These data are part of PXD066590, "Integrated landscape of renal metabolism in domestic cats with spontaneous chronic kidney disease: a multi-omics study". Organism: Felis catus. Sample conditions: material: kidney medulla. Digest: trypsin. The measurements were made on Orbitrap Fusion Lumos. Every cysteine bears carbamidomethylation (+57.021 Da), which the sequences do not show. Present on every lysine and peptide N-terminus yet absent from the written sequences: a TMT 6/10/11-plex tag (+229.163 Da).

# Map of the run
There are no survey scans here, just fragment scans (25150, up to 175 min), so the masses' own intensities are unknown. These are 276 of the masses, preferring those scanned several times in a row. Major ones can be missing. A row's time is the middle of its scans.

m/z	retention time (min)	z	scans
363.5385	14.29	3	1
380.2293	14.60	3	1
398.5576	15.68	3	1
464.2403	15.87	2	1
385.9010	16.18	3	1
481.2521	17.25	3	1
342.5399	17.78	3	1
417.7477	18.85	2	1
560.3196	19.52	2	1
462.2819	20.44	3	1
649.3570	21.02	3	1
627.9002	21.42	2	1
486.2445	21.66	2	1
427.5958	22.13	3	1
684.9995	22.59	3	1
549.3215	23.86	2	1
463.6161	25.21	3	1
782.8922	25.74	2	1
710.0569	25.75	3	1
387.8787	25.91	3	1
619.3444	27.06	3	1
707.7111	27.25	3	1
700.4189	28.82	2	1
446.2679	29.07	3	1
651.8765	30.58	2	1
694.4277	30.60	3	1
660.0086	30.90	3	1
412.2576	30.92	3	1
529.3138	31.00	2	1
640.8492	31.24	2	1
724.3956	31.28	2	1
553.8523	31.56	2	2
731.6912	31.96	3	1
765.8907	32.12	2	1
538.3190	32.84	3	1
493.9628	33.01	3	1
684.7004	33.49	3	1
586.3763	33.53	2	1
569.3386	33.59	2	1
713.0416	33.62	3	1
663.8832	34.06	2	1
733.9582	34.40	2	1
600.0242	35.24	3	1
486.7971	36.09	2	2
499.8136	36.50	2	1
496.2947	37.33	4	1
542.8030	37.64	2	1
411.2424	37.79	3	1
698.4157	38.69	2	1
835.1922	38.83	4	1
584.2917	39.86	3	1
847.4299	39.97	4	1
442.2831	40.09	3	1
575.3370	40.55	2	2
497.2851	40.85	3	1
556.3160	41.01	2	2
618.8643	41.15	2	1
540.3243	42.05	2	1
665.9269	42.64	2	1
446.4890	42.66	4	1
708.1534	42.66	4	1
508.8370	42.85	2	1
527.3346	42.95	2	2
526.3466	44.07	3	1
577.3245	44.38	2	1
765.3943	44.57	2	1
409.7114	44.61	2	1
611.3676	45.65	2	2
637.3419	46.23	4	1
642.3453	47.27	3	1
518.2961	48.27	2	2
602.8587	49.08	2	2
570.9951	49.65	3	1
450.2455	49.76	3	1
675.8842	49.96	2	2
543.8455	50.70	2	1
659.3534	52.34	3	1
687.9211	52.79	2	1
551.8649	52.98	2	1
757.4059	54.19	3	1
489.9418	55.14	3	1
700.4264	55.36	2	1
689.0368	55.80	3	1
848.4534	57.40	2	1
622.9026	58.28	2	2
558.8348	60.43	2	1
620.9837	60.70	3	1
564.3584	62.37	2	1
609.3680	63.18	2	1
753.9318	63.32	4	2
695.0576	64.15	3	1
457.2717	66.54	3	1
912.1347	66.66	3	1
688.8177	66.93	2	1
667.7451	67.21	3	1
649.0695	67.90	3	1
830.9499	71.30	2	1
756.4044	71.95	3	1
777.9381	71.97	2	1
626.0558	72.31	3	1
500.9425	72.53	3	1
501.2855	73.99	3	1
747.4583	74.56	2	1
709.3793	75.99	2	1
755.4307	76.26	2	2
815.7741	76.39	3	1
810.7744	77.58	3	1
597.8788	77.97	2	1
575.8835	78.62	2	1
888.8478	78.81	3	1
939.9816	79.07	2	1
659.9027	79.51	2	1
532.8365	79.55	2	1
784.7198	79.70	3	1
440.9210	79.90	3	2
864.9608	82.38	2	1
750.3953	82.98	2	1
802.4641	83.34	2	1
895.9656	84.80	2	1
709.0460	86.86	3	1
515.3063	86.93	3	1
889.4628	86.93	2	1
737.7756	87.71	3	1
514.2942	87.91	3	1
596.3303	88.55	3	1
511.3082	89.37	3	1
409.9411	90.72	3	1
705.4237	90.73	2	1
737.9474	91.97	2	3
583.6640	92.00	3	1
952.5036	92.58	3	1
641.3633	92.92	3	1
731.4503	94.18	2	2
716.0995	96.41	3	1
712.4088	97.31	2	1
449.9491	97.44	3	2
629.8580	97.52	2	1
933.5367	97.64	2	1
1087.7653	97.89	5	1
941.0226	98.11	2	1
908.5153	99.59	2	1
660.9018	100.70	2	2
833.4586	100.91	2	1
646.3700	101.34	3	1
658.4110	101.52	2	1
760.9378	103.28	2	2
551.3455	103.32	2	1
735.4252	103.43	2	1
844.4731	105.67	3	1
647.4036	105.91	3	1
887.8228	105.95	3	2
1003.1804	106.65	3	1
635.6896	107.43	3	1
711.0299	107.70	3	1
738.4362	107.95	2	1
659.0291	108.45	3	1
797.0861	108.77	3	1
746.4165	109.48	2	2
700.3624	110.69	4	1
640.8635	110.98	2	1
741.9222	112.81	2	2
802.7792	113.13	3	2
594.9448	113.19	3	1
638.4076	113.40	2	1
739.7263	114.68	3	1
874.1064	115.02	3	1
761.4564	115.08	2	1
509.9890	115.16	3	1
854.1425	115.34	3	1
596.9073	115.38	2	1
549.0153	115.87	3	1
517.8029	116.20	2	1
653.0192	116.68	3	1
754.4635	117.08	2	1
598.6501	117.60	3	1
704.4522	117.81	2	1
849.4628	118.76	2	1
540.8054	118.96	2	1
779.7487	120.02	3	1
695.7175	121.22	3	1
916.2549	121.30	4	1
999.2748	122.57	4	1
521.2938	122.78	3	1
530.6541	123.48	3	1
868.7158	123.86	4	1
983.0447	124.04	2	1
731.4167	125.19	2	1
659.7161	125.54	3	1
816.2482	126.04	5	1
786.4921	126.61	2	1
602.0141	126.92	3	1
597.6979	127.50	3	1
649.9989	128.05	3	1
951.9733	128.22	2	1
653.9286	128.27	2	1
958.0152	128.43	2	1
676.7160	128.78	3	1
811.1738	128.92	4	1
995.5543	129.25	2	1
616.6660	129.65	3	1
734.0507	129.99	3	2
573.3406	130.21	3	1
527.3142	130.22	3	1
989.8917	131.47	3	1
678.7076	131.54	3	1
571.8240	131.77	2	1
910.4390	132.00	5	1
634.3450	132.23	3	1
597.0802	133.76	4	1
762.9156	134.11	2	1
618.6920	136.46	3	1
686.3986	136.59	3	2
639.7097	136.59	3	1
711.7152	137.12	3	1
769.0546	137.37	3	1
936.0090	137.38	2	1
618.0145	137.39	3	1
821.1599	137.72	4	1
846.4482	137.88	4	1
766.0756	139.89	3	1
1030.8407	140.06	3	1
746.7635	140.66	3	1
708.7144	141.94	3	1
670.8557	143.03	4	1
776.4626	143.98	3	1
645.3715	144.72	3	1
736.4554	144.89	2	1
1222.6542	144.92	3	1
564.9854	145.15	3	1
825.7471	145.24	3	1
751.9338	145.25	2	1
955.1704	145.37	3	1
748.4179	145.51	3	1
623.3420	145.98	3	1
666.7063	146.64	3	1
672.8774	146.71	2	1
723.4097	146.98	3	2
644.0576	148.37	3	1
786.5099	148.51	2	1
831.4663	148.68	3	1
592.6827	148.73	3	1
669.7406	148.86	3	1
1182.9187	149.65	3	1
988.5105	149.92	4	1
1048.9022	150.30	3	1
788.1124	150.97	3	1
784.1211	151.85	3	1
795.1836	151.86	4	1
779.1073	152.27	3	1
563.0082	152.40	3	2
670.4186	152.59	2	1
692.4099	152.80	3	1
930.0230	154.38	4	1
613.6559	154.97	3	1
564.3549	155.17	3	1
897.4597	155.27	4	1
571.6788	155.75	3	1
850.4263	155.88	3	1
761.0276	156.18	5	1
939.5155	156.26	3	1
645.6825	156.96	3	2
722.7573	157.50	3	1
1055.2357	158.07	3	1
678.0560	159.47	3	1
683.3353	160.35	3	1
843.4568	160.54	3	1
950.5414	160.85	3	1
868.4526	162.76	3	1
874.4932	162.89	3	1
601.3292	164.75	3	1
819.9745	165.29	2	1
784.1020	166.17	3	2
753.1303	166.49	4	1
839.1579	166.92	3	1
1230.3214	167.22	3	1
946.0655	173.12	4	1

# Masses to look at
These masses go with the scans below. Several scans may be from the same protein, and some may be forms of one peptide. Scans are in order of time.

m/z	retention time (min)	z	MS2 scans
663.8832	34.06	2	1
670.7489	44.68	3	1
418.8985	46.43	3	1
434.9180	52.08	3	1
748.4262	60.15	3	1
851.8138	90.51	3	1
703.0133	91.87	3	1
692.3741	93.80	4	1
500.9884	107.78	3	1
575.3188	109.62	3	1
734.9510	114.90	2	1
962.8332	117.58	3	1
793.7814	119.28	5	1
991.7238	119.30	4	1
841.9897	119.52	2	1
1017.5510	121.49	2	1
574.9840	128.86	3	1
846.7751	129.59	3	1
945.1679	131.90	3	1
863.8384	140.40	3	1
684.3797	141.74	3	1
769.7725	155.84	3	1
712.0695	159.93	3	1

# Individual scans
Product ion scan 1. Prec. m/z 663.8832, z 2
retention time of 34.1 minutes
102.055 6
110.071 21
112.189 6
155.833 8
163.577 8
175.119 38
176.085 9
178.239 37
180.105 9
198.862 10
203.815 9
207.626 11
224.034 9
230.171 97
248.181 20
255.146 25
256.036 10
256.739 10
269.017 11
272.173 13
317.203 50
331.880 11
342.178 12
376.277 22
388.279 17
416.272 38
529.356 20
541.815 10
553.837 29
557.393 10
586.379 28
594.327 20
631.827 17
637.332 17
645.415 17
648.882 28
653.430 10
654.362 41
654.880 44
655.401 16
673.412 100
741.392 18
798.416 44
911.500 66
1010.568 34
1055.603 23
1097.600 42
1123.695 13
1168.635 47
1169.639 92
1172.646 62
Annotation:
ion	m/z
y1	175.119
y2	272.173
y6	654.362
y7	741.392
y8	798.416
y9	911.500
y10	1010.568
b1	317.203
b2	416.272
b3	529.356
b4	586.379
b5	673.412
b9	1055.603
y2-17	255.146
y3-17	342.178
y6-17	637.332
b5-18	655.401
a2	388.279
a5	645.415
precursor-18(2+)	654.880
intact tag	230.171
Call: SVLGSPPTSPR (confidence 0.99)
Source protein: PDZ domain-containing protein (HTRA2, A0ABI7YKA2)

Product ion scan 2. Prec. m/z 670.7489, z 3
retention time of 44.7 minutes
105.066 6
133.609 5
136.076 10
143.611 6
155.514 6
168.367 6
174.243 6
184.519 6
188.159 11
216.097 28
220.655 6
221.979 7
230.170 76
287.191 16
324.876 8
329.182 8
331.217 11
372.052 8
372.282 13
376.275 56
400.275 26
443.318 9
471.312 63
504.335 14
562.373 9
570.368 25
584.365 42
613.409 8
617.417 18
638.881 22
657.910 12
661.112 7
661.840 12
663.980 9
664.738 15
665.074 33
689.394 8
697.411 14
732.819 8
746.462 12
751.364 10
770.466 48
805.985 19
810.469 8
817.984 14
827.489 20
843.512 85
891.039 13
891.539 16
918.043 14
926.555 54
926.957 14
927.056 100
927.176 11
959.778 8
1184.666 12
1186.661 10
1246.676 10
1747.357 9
Annotation:
ion	m/z
y1	376.275
y2	504.335
y3	617.417
y4	746.462
y5	843.512
y7(2+)	657.910
y9(2+)	770.466
y10(2+)	805.985
b1	287.191
b2	400.275
b3	471.312
b6	810.469
b7(2+)	584.365
b9(2+)	697.411
b11(2+)	817.984
a2	372.282
a3	443.318
precursor-18(3+)	664.738
precursor-17(3+)	665.074
intact tag	230.170
Call: GLAPQNKPELQK (confidence 0.99)
Source protein: Family with sequence similarity 107 member B (FAM107B, A0ABI7XW50)

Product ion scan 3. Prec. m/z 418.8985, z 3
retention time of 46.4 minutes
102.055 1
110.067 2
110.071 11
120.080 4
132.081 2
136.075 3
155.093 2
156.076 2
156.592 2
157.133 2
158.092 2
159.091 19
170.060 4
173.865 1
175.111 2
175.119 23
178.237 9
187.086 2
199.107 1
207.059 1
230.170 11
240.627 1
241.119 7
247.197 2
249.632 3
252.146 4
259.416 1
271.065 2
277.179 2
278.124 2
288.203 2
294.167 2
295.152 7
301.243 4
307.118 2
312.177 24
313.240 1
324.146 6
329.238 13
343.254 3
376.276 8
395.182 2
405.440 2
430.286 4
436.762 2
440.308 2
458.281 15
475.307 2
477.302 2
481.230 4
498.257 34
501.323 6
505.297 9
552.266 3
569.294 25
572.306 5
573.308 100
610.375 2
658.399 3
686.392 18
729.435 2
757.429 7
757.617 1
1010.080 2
Annotation:
ion	m/z
y1	175.119
y2	312.177
y2(2+)	156.592
y3	498.257
y3(2+)	249.632
y4	569.294
b1	329.238
b2	458.281
b3	573.308
b4	686.392
b5	757.429
y1-17	158.092
y2-18	294.167
y2-17	295.152
y3-17	481.230
y3-17(2+)	241.119
y4-17	552.266
a1	301.243
a2	430.286
a4	658.399
a5	729.435
int. WH	324.146
int. AWH	395.182
Imm-E	102.055
Imm-H	110.071
Imm-W	159.091
intact tag	230.170
Call: VEDLAWHR (confidence 0.99)
Source protein: LIM and cysteine rich domains 1 (LMCD1, A0ABI7VXJ9)

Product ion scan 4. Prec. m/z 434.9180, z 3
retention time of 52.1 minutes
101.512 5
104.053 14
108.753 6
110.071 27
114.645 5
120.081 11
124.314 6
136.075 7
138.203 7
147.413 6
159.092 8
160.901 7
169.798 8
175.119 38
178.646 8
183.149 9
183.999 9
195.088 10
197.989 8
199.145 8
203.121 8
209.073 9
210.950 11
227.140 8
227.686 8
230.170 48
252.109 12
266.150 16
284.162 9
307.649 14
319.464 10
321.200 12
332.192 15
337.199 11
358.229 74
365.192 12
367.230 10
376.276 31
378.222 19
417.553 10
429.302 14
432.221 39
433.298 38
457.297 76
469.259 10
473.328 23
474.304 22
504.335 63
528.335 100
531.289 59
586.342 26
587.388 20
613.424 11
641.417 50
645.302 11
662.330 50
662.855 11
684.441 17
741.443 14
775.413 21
Annotation:
ion	m/z
y1	175.119
y3	432.221
y4	531.289
y4(2+)	266.150
y5	662.330
y6	775.413
b1	358.229
b2	457.297
b3	528.335
b4	641.417
y5-17	645.302
a2	429.302
a4	613.424
Imm-M	104.053
intact tag	230.170
Call: QVALMVQER (confidence 0.99)
Source protein: aldehyde dehydrogenase (NAD(+)) (ALDH7A1, A0ABI7ZXA3)

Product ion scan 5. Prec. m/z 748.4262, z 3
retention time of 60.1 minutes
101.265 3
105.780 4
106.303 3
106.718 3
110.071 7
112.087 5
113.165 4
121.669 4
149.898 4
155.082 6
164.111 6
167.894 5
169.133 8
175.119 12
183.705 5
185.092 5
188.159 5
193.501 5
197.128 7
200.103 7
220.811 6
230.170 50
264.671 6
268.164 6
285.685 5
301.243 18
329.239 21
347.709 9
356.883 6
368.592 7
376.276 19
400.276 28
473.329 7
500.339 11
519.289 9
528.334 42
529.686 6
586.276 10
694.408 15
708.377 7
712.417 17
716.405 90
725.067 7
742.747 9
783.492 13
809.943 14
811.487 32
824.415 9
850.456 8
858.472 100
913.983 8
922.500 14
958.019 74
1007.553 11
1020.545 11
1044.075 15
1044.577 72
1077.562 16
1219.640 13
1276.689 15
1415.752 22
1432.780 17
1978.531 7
Annotation:
ion	m/z
y1	175.119
y5	586.276
y9(2+)	519.289
y14	1432.780
y16(2+)	809.943
y17(2+)	858.472
y18(2+)	922.500
y19(2+)	958.019
b1	329.239
b2	400.276
b3	528.334
b5	712.417
b6	811.487
y7-17	824.415
y9-17	1020.545
y10-17	1077.562
y12-17	1219.640
y14-17	1415.752
y14-17(2+)	708.377
y18-17(2+)	913.983
b5-18	694.408
a1	301.243
a3	500.339
a6	783.492
precursor-17(3+)	742.747
int. GP	155.082
int. VP-28	169.133
int. PS	185.092
int. VP	197.128
int. AQ	200.103
int. PVA	268.164
Imm-R-17	112.087
intact tag	230.170
Call: VAQPSVPVAAGPVVRPCPGR (confidence 0.90)
Source protein: Alpha-2-HS-glycoprotein (AHSG, A0ABI7YYG7)

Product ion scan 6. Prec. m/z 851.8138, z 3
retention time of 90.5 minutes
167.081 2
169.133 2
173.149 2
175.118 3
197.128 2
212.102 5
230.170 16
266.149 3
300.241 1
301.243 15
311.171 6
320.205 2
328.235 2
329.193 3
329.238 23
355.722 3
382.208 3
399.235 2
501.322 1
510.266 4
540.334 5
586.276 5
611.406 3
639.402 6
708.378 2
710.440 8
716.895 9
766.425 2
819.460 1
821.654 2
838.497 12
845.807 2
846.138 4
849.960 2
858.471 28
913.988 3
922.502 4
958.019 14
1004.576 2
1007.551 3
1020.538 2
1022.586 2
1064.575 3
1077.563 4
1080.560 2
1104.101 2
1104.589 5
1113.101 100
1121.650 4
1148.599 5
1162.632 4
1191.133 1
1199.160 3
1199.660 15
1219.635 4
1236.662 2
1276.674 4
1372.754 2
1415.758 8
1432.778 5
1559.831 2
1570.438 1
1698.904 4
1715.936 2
Relative to scan 5, this peptide measures about 310.16 Da heavier. The peaks in common include scan 5's b1, y1, y5, y14, y17(2+), y18(2+) and y19(2+). Moved by the same mass: scan 5's b2 to 710.440 (b5 here), b3 to 838.497 (b6 here), b5 to 1022.586 (b8 here), b6 to 1121.650 (b9 here).
Annotation:
ion	m/z
y1	175.118
y3	329.193
y5	586.276
y12	1236.662
y14	1432.778
y14(2+)	716.895
y15(2+)	766.425
y17	1715.936
y17(2+)	858.471
y18(2+)	922.502
y19(2+)	958.019
y20(2+)	1007.551
y21(2+)	1064.575
y22(2+)	1113.101
b1	329.238
b3	540.334
b4	639.402
b5	710.440
b6	838.497
b8	1022.586
b9	1121.650
y9-17	1020.538
y10-17	1077.563
y11-17	1148.599
y12-17	1219.635
y14-17	1415.758
y14-17(2+)	708.378
y17-17	1698.904
y17-17(2+)	849.960
y18-17(2+)	913.988
y22-17(2+)	1104.589
b8-18	1004.576
a1	301.243
a4	611.406
precursor-18(3+)	845.807
precursor-17(3+)	846.138
int. VP-28	169.133
int. VP	197.128
int. PN	212.102
int. PNV	311.171
int. PNVA	382.208
int. PNVAQ	510.266
intact tag	230.170
Call: VPNVAQPSVPVAAGPVVRPCPGR (confidence 0.99)
Source protein: Alpha-2-HS-glycoprotein (AHSG, A0ABI7YYG7)

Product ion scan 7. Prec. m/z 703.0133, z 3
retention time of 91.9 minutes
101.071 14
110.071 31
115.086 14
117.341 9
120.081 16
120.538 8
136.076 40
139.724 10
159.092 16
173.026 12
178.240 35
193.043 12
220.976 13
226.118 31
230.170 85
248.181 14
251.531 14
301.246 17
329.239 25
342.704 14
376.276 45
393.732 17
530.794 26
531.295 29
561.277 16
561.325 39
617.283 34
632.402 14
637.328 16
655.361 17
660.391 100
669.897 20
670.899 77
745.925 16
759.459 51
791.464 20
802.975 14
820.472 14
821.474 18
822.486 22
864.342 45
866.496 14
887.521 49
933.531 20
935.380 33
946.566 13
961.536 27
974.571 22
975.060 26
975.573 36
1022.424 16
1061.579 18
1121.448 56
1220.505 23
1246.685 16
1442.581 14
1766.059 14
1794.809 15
Annotation:
ion	m/z
y5	617.283
y7	864.342
y8	935.380
y10	1121.448
y11	1220.505
b3	561.325
b4	660.391
b5	759.459
b6	887.521
Imm-Q	101.071
Imm-F	120.081
intact tag	230.170
Call: SPFVVQVGEACSPNACR (confidence 0.99)
Source protein: Calponin-homology (CH) domain-containing protein (FLNB, A0ABI7YC43)

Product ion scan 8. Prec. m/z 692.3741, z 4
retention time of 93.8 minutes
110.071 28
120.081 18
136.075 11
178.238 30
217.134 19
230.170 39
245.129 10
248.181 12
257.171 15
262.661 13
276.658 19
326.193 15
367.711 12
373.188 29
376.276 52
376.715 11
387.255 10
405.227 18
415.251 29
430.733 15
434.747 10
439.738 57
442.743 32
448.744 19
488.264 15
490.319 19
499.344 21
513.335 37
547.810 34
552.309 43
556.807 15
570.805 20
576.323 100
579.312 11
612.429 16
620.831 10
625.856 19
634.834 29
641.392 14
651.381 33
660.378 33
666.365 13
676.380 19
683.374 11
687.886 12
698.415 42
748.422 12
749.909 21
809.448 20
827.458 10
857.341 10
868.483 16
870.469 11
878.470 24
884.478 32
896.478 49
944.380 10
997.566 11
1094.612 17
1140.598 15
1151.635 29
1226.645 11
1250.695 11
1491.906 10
Annotation:
ion	m/z
y1	376.276
y2	513.335
y2(2+)	257.171
y4	641.392
y5	698.415
y6	827.458
y7	884.478
y7(2+)	442.743
y8	997.566
y9	1094.612
y9(2+)	547.810
y10	1151.635
y10(2+)	576.323
y11	1250.695
y11(2+)	625.856
y12(2+)	676.380
y13(2+)	749.909
y22(4+)	620.831
b2	415.251
b3	552.309
b3(2+)	276.658
b4	651.381
b4(2+)	326.193
b5(2+)	376.715
b6	809.448
b6(2+)	405.227
b7	896.478
b7(2+)	448.744
b9	1140.598
b9(2+)	570.805
b10(2+)	634.834
b5-18(2+)	367.711
b7-18	878.470
b7-18(2+)	439.738
b8-18(2+)	488.264
a2	387.255
a7	868.483
int. PF-28	217.134
int. PF	245.129
int. PFQ	373.188
Imm-H	110.071
Imm-F	120.081
intact tag	230.170
Call: GQHVTGSPFQFTVGPLGEGGAHK (confidence 0.99)
Source protein: Calponin-homology (CH) domain-containing protein (FLNB, A0ABI7YC43)

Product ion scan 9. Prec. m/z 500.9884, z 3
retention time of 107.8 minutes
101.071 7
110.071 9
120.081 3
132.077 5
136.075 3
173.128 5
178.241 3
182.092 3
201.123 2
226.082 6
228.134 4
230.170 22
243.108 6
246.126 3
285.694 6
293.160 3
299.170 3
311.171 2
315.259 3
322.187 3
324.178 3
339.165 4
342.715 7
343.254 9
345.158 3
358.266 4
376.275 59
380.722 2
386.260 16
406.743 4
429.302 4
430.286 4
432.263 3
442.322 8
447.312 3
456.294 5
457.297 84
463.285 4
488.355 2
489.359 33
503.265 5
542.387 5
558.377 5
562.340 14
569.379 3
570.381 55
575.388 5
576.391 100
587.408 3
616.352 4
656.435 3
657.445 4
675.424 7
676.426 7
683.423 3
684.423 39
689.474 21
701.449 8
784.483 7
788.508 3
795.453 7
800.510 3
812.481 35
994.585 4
Annotation:
ion	m/z
y1	376.275
y2	489.359
y3	576.391
y4	689.474
b2	386.260
b3	457.297
b4	570.381
b5	684.423
b6	812.481
y3-18	558.377
y5-17	800.510
b6-17	795.453
b8-18	994.585
a2	358.266
a3	429.302
a4	542.387
a6	784.483
int. LS-28	173.128
int. LS	201.123
int. LN	228.134
int. NQ	243.108
int. ALN	299.170
Imm-Q	101.071
intact tag	230.170
Call: GVALNQLSLK (confidence 0.99)
Source protein: Argininosuccinate lyase (ASL, A0ABI7XXS6)

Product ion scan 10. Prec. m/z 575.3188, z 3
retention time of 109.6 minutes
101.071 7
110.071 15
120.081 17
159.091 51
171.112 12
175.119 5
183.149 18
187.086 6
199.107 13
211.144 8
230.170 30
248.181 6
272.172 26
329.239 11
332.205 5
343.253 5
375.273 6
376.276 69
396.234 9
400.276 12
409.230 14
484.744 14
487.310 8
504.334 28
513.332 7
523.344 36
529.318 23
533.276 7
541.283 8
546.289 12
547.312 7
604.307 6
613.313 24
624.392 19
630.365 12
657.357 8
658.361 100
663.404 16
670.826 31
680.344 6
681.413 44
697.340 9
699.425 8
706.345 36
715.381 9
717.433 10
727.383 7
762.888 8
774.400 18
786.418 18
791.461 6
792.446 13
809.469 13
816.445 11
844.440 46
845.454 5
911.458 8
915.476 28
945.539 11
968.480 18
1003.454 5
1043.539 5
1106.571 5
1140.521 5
Annotation:
ion	m/z
y1	376.276
y2	523.344
y3	624.392
y4	681.413
y5	809.469
b1	329.239
b2	400.276
b3	529.318
b4	658.361
b5	844.440
b6	915.476
b7	1043.539
y4-18	663.404
y4-18(2+)	332.205
y5-18	791.461
y5-17	792.446
y5-18(2+)	396.234
a4	630.365
a5	816.445
Imm-Q	101.071
Imm-F	120.081
Imm-W	159.091
intact tag	230.170
Call: VAEEWAQGTFK (confidence 0.99)
Source protein: Argininosuccinate lyase (ASL, A0ABI7XXS6)

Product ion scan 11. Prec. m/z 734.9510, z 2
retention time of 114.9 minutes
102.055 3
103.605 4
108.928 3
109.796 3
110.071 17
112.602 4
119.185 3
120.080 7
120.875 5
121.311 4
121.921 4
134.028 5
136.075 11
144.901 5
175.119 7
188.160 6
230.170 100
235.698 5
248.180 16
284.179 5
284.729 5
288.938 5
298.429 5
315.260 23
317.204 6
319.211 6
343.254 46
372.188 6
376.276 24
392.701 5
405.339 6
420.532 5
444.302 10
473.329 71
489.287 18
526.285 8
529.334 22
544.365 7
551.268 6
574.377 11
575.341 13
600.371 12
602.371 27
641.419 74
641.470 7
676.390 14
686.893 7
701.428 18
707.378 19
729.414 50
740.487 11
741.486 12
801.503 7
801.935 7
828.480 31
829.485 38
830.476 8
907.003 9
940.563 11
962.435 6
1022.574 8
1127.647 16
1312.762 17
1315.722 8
Annotation:
ion	m/z
y1	376.276
y2	473.329
y3	544.365
y4	641.419
y5	740.487
y7	940.563
b1	343.254
b2	529.334
b3	600.371
b4	729.414
b5	828.480
a1	315.260
Imm-E	102.055
intact tag	230.170
Call: IWAEVPAPK (confidence 0.99)
Source protein: aldehyde dehydrogenase (NAD(+)) (ALDH7A1, A0ABI7ZXA3)

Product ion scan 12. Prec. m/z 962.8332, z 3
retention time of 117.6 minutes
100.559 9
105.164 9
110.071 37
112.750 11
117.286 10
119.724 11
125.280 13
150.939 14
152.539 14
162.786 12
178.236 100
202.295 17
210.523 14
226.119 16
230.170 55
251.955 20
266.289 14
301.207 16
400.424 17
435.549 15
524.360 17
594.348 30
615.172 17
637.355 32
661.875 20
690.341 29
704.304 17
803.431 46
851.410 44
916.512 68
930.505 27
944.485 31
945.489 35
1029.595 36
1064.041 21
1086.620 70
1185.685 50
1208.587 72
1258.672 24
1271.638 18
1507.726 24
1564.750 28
Annotation:
ion	m/z
y3	594.348
y8	1208.587
y11	1507.726
y12	1564.750
y13(2+)	851.410
b1	301.207
b5	690.341
b6	803.431
b7	916.512
b8	1029.595
b9	1086.620
b10	1185.685
b11(2+)	661.875
Imm-H	110.071
intact tag	230.170
Call: AGSNMLLIGVHGPTTPCEEVSMK (confidence 0.99)
Source protein: Calponin-homology (CH) domain-containing protein (FLNB, A0ABI7YC43)

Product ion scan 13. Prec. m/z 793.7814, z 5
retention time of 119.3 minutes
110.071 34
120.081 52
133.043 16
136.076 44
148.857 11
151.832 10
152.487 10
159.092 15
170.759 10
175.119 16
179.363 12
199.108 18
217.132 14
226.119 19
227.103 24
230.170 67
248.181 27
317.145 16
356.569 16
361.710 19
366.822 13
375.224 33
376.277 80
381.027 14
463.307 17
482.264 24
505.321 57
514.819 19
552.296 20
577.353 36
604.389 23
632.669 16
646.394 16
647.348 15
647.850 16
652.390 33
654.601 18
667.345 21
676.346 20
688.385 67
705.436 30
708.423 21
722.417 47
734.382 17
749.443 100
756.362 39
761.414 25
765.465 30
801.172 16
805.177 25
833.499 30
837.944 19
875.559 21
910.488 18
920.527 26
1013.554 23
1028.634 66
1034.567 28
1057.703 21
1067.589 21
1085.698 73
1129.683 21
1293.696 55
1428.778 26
Annotation:
ion	m/z
y1	376.277
y2	505.321
y3	652.390
y4	749.443
y4(2+)	375.224
y6	1013.554
b5	722.417
b5(2+)	361.710
b8(2+)	482.264
b9	1034.567
b12(2+)	676.346
b13(2+)	756.362
b10-18(2+)	552.296
b12-18(2+)	667.345
int. GAST	317.145
Imm-H	110.071
Imm-F	120.081
Imm-C(cam)	133.043
Imm-Y	136.076
intact tag	230.170
Call: AHVANPSGASTECFVTDNADGTYQVEYTPFEK at M+1 (confidence 0.90)
Source protein: Calponin-homology (CH) domain-containing protein (FLNB, A0ABI7YC43)

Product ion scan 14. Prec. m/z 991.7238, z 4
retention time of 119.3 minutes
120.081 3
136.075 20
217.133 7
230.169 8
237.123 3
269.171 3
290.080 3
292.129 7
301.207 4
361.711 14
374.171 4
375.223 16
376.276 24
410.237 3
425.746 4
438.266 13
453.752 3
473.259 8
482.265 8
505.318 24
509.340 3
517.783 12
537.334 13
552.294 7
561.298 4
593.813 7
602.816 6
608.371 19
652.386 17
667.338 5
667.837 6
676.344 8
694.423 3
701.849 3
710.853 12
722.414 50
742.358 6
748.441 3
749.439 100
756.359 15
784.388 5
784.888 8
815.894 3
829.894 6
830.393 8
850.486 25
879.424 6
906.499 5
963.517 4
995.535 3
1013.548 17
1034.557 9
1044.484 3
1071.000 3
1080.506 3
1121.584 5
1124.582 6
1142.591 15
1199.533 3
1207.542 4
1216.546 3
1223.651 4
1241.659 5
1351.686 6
Annotation:
ion	m/z
y1	376.276
y2	505.318
y3	652.386
y4	749.439
y4(2+)	375.223
y5	850.486
y5(2+)	425.746
y6	1013.548
y7	1142.591
y8	1241.659
b1	301.207
b2	438.266
b3	537.334
b3(2+)	269.171
b4	608.371
b5	722.414
b5(2+)	361.711
b6(2+)	410.237
b7	906.499
b7(2+)	453.752
b8	963.517
b8(2+)	482.265
b9	1034.557
b9(2+)	517.783
b10	1121.584
b10(2+)	561.298
b12	1351.686
b12(2+)	676.344
b13(2+)	756.359
b14(2+)	829.894
b15(2+)	879.424
b18(2+)	1044.484
b22(2+)	1216.546
y6-18	995.535
y7-18	1124.582
y8-18	1223.651
b8-18(2+)	473.259
b10-18(2+)	552.294
b11-18(2+)	602.816
b12-18(2+)	667.338
b12-17(2+)	667.837
b19-18(2+)	1071.000
b22-18(2+)	1207.542
a3	509.340
a5	694.423
int. EC	290.080
int. YQ	292.129
int. PFE	374.171
Imm-F	120.081
Imm-Y	136.075
intact tag	230.169
b14(2+) M+1	830.393
Call: AHVANPSGASTECFVTDNADGTYQVEYTPFEK (confidence 0.99)
Source protein: Calponin-homology (CH) domain-containing protein (FLNB, A0ABI7YC43)

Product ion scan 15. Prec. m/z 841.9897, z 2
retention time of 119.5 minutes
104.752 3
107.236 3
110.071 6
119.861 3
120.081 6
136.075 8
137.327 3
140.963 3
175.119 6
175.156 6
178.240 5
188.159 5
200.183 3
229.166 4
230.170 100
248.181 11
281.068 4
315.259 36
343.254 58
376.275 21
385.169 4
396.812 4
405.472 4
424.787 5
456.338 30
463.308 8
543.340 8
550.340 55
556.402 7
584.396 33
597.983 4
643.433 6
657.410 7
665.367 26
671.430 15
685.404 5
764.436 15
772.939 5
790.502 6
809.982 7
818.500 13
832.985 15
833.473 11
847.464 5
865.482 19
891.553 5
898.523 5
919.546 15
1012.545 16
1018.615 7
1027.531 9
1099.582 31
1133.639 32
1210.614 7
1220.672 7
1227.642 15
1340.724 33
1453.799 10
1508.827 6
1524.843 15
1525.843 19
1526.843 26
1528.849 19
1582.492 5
Annotation:
ion	m/z
y1	376.275
y2	463.308
y3	550.340
y4	665.367
y5	764.436
y6	865.482
y7	1012.545
y8	1099.582
y9	1227.642
y10	1340.724
b1	343.254
b2	456.338
b3	584.396
b4	671.430
b5	818.500
b6	919.546
b7	1018.615
b8	1133.639
b9	1220.672
y6-18	847.464
y9-17	1210.614
a1	315.259
a3	556.402
a4	643.433
a5	790.502
a6	891.553
precursor-18(2+)	832.985
precursor-17(2+)	833.473
Imm-F	120.081
intact tag	230.170
Call: ILQSFTVDSSK (confidence 0.99)
Source protein: Calponin-homology (CH) domain-containing protein (FLNB, A0ABI7YC43)

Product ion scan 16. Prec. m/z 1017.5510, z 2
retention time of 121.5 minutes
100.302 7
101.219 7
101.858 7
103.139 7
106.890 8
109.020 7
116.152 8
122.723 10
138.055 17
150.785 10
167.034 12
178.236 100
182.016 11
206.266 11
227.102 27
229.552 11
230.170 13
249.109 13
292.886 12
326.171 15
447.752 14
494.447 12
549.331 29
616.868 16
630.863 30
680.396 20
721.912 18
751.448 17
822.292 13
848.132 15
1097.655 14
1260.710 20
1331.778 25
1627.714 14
Annotation:
ion	m/z
y2	249.109
b8	1097.655
b8(2+)	549.331
b9	1260.710
b9(2+)	630.863
b10(2+)	680.396
b11-18(2+)	721.912
int. PEV	326.171
intact tag	230.170
Call: RGPETLTLYVTPEVTE (confidence 0.90)
Source protein: PDZ domain-containing protein (HTRA2, A0ABI7YKA2)

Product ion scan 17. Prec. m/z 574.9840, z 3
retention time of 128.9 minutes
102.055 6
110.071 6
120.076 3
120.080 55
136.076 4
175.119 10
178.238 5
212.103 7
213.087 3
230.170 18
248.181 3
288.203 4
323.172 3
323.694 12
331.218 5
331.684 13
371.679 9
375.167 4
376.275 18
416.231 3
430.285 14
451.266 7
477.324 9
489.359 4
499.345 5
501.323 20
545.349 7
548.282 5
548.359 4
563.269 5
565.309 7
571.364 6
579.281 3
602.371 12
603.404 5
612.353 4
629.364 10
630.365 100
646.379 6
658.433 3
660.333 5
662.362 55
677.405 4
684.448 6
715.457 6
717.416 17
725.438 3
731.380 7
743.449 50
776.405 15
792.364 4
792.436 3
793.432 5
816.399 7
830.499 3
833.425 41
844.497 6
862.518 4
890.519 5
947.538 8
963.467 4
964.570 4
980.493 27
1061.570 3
Annotation:
ion	m/z
y1	175.119
y2	288.203
y3	451.266
y4	565.309
y5	662.362
y5(2+)	331.684
y6	776.405
y7	833.425
y8	980.493
b1	331.218
b2	430.285
b3	501.323
b4	630.365
b5	743.449
b6	890.519
b7	947.538
y4-17	548.282
y5-17(2+)	323.172
y7-17	816.399
y8-17	963.467
b4-18	612.353
b5-18	725.438
a4	602.371
a5	715.457
a6	862.518
int. NP	212.103
int. PNY	375.167
Imm-E	102.055
Imm-F	120.080
Imm-Y	136.076
intact tag	230.170
Call: TVAEIFGNPNYLR (confidence 0.99)
Source protein: 26S proteasome non-ATPase regulatory subunit 5 (PSMD5, A0ABI7X074)

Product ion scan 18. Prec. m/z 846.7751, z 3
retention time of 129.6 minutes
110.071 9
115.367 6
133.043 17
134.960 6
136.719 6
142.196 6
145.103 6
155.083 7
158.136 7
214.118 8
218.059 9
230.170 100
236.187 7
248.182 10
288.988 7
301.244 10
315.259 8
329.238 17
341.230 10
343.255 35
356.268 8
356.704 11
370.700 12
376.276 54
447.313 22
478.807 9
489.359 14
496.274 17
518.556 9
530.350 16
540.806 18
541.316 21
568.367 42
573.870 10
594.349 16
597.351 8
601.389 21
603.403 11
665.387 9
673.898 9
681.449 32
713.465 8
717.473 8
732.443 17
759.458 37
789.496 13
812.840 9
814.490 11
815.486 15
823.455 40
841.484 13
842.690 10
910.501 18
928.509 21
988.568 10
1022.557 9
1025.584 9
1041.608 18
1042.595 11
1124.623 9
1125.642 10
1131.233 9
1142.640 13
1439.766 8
Annotation:
ion	m/z
y1	376.276
y2	447.313
y3	594.349
y4	665.387
y6	823.455
b1	343.255
b4	568.367
b5	681.449
b6	841.484
b7	928.509
b9	1142.640
y3-64	530.350
y4-64	601.389
y6-64	759.458
b7-18	910.501
a1	315.259
Imm-C(cam)	133.043
intact tag	230.170
Call: LPGAICSLTCGGADIGTAM[Oxidation]AK (confidence 0.99)
Source protein: aldehyde dehydrogenase (NAD(+)) (ALDH7A1, A0ABI7ZXA3)

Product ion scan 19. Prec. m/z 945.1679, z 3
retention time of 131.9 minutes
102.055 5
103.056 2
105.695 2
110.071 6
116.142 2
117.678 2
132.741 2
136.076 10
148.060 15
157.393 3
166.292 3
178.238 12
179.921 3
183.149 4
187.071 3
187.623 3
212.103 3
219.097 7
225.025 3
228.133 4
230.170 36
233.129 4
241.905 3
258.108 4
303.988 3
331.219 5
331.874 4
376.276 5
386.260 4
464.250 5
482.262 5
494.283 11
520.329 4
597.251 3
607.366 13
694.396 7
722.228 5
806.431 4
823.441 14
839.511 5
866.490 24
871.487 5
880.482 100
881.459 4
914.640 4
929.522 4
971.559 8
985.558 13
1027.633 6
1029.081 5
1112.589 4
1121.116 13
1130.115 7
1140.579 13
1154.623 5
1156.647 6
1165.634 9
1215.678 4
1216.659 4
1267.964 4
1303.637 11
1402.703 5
Annotation:
ion	m/z
y1	148.060
y2	219.097
b1	331.219
b2	494.283
b3	607.366
b4	694.396
b5	823.441
b8	1140.579
b9	1303.637
b10	1402.703
b11(2+)	880.482
b13(2+)	985.558
b14(2+)	1029.081
b16(2+)	1130.115
b17(2+)	1165.634
y3-18	258.108
b11-18(2+)	871.487
b16-18(2+)	1121.116
b17-18(2+)	1156.647
int. EG	187.071
Imm-E	102.055
Imm-Y	136.076
intact tag	230.170
Call: TYLSEGPYYVKPISTTAVEGAE (confidence 0.99)
Source protein: 26S proteasome non-ATPase regulatory subunit 5 (PSMD5, A0ABI7X074)

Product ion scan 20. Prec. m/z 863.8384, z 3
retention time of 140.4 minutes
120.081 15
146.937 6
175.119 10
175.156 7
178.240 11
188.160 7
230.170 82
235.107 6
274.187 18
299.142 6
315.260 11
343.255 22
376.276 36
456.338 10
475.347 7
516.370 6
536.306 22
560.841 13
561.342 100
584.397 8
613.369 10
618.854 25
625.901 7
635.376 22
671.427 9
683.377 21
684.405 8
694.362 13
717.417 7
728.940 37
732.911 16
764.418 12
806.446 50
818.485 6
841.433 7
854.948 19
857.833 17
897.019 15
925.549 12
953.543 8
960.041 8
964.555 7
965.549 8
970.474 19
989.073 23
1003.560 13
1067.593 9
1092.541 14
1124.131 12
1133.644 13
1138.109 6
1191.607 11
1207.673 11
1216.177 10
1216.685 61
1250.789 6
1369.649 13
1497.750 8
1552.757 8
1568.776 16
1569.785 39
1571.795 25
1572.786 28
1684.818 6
Relative to scan 15, this peptide measures about 906.53 Da heavier. The peaks in common include that scan's b1, b2, b3, b4 and b8.
Annotation:
ion	m/z
y1	175.119
y2	274.187
y5	613.369
y6	684.405
y9	925.549
y12(2+)	728.940
y16(2+)	960.041
y17(2+)	1003.560
y18(2+)	1067.593
y19(2+)	1124.131
b1	343.255
b2	456.338
b3	584.397
b4	671.427
b8	1133.644
b13(2+)	897.019
b15(2+)	989.073
a1	315.260
precursor-18(3+)	857.833
Imm-F	120.081
intact tag	230.170
Call: ILQSFTVDSSKAGLAPLEVR (confidence 0.99)
Source protein: Calponin-homology (CH) domain-containing protein (FLNB, A0ABI7YC43)

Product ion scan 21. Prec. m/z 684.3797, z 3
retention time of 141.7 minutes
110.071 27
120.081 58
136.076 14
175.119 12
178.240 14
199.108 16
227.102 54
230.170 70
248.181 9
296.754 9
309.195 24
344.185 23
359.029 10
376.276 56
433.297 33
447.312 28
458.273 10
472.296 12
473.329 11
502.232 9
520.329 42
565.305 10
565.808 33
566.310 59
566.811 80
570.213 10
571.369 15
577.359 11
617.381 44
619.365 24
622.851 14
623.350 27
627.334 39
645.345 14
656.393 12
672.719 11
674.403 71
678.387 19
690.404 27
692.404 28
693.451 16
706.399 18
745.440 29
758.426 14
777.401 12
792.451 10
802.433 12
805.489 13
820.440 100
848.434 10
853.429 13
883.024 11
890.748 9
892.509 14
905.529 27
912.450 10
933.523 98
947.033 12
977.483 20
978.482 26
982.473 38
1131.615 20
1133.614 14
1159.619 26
Annotation:
ion	m/z
y1	376.276
y2	433.297
y3	520.329
y4	617.381
y4(2+)	309.195
y5	674.403
y6	745.440
y7	892.509
b2	472.296
b3	619.365
b4	706.399
b5	820.440
b6	933.523
b8	1159.619
y5-18	656.393
b5-18	802.433
a5	792.451
a6	905.529
int. PE-28	199.108
int. PE	227.102
int. PEFAG	502.232
Imm-F	120.081
intact tag	230.170
Call: ELFSNLPEFAGPSGK (confidence 0.99)
Source protein: Methyltransferase type 11 domain-containing protein (METTL7A, A0ABI8ADC6)

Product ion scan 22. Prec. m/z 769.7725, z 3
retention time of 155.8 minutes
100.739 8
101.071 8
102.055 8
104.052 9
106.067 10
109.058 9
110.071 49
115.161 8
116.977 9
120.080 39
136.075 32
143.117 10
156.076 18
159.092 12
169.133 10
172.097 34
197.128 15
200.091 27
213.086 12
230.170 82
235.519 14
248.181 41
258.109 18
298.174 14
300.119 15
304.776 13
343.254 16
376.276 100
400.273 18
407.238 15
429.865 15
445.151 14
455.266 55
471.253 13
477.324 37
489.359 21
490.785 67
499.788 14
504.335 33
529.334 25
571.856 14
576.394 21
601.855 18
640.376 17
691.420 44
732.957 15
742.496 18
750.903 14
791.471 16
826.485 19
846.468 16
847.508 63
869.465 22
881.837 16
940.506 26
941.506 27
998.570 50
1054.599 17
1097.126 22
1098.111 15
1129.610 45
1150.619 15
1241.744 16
Annotation:
ion	m/z
y1	376.276
y2	477.324
y3	576.394
y4	691.420
y6	847.508
b1	343.254
b6	826.485
b8	998.570
b9	1129.610
Imm-E	102.055
Imm-M	104.052
Imm-F	120.080
intact tag	230.170
Call: LPGISETAMIFAGVDVTK (confidence 0.99)
Source protein: Succinate dehydrogenase [ubiquinone] flavoprotein subunit, mitochondrial (SDHA, A0ABI7VTC6)

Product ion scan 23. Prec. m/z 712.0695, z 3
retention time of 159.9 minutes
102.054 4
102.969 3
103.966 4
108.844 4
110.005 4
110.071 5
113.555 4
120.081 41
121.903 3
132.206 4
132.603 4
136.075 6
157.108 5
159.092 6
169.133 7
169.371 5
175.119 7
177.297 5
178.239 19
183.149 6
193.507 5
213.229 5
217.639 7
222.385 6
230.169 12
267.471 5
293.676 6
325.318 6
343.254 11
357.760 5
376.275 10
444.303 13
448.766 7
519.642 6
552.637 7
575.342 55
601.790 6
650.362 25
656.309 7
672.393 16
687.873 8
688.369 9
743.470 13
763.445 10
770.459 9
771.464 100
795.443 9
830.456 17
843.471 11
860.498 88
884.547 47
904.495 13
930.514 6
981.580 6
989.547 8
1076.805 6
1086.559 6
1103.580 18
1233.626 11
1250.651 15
Annotation:
ion	m/z
y1	175.119
y5	650.362
y6	763.445
y7	860.498
y8	989.547
y9	1103.580
y10	1250.651
b1	343.254
b2	444.303
b3	575.342
b4	672.393
b5	771.464
b6	884.547
y1-18	157.108
y7-17	843.471
y9-17	1086.559
y10-17	1233.626
a5	743.470
Imm-E	102.054
Imm-F	120.081
intact tag	230.169
Call: ITMPVIFNEPLSFLQR (confidence 0.99)
Source protein: Oxysterol-binding protein (OSBPL1A, A0ABI7WE52)

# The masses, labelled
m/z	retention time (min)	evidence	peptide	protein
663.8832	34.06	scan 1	SVLGSPPTSPR	HTRA2
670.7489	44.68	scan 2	GLAPQNKPELQK	FAM107B
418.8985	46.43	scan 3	VEDLAWHR	LMCD1
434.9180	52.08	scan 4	QVALMVQER	ALDH7A1
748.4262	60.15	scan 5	VAQPSVPVAAGPVVRPCPGR	AHSG
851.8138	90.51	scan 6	VPNVAQPSVPVAAGPVVRPCPGR	AHSG
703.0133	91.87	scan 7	SPFVVQVGEACSPNACR	FLNB
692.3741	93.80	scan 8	GQHVTGSPFQFTVGPLGEGGAHK	FLNB
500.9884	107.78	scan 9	GVALNQLSLK	ASL
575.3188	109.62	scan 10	VAEEWAQGTFK	ASL
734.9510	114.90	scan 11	IWAEVPAPK	ALDH7A1
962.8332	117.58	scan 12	AGSNMLLIGVHGPTTPCEEVSMK	FLNB
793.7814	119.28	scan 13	AHVANPSGASTECFVTDNADGTYQVEYTPFEK at M+1	FLNB
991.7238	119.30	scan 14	AHVANPSGASTECFVTDNADGTYQVEYTPFEK	FLNB
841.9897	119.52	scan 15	ILQSFTVDSSK	FLNB
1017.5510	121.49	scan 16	RGPETLTLYVTPEVTE	HTRA2
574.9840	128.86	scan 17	TVAEIFGNPNYLR	PSMD5
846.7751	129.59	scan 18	LPGAICSLTCGGADIGTAM[Oxidation]AK	ALDH7A1
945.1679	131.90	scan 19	TYLSEGPYYVKPISTTAVEGAE	PSMD5
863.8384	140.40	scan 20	ILQSFTVDSSKAGLAPLEVR	FLNB
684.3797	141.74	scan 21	ELFSNLPEFAGPSGK	METTL7A
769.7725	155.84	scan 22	LPGISETAMIFAGVDVTK	SDHA
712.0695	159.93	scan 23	ITMPVIFNEPLSFLQR	OSBPL1A

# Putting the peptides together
- Scans 1 and 16: 2 peptides of PDZ domain-containing protein (HTRA2, A0ABI7YKA2). These scans cover residues 134-144 and 443-458 of its 458 residues.
- Scans 4, 11 and 18: 3 peptides of aldehyde dehydrogenase (NAD(+)) (ALDH7A1, A0ABI7ZXA3). These scans cover residues 176-184, 318-338 and 356-364 of its 614 residues.
- Scans 5 and 6: 2 peptides of Alpha-2-HS-glycoprotein (AHSG, A0ABI7YYG7). These scans cover residues 333-355 of its 361 residues.
- Scans 7, 8, 12, 13, 14, 15 and 20: 6 peptides of Calponin-homology (CH) domain-containing protein (FLNB, A0ABI7YC43). These scans cover residues 440-456, 1268-1299, 1439-1458, 2204-2226 and 2571-2593 of its 2633 residues.
- Scans 9 and 10: 2 peptides of Argininosuccinate lyase (ASL, A0ABI7XXS6). These scans cover residues 70-80 and 402-411 of its 477 residues.
- Scans 17 and 19: 2 peptides of 26S proteasome non-ATPase regulatory subunit 5 (PSMD5, A0ABI7X074). These scans cover residues 468-480 and 483-504 of its 504 residues.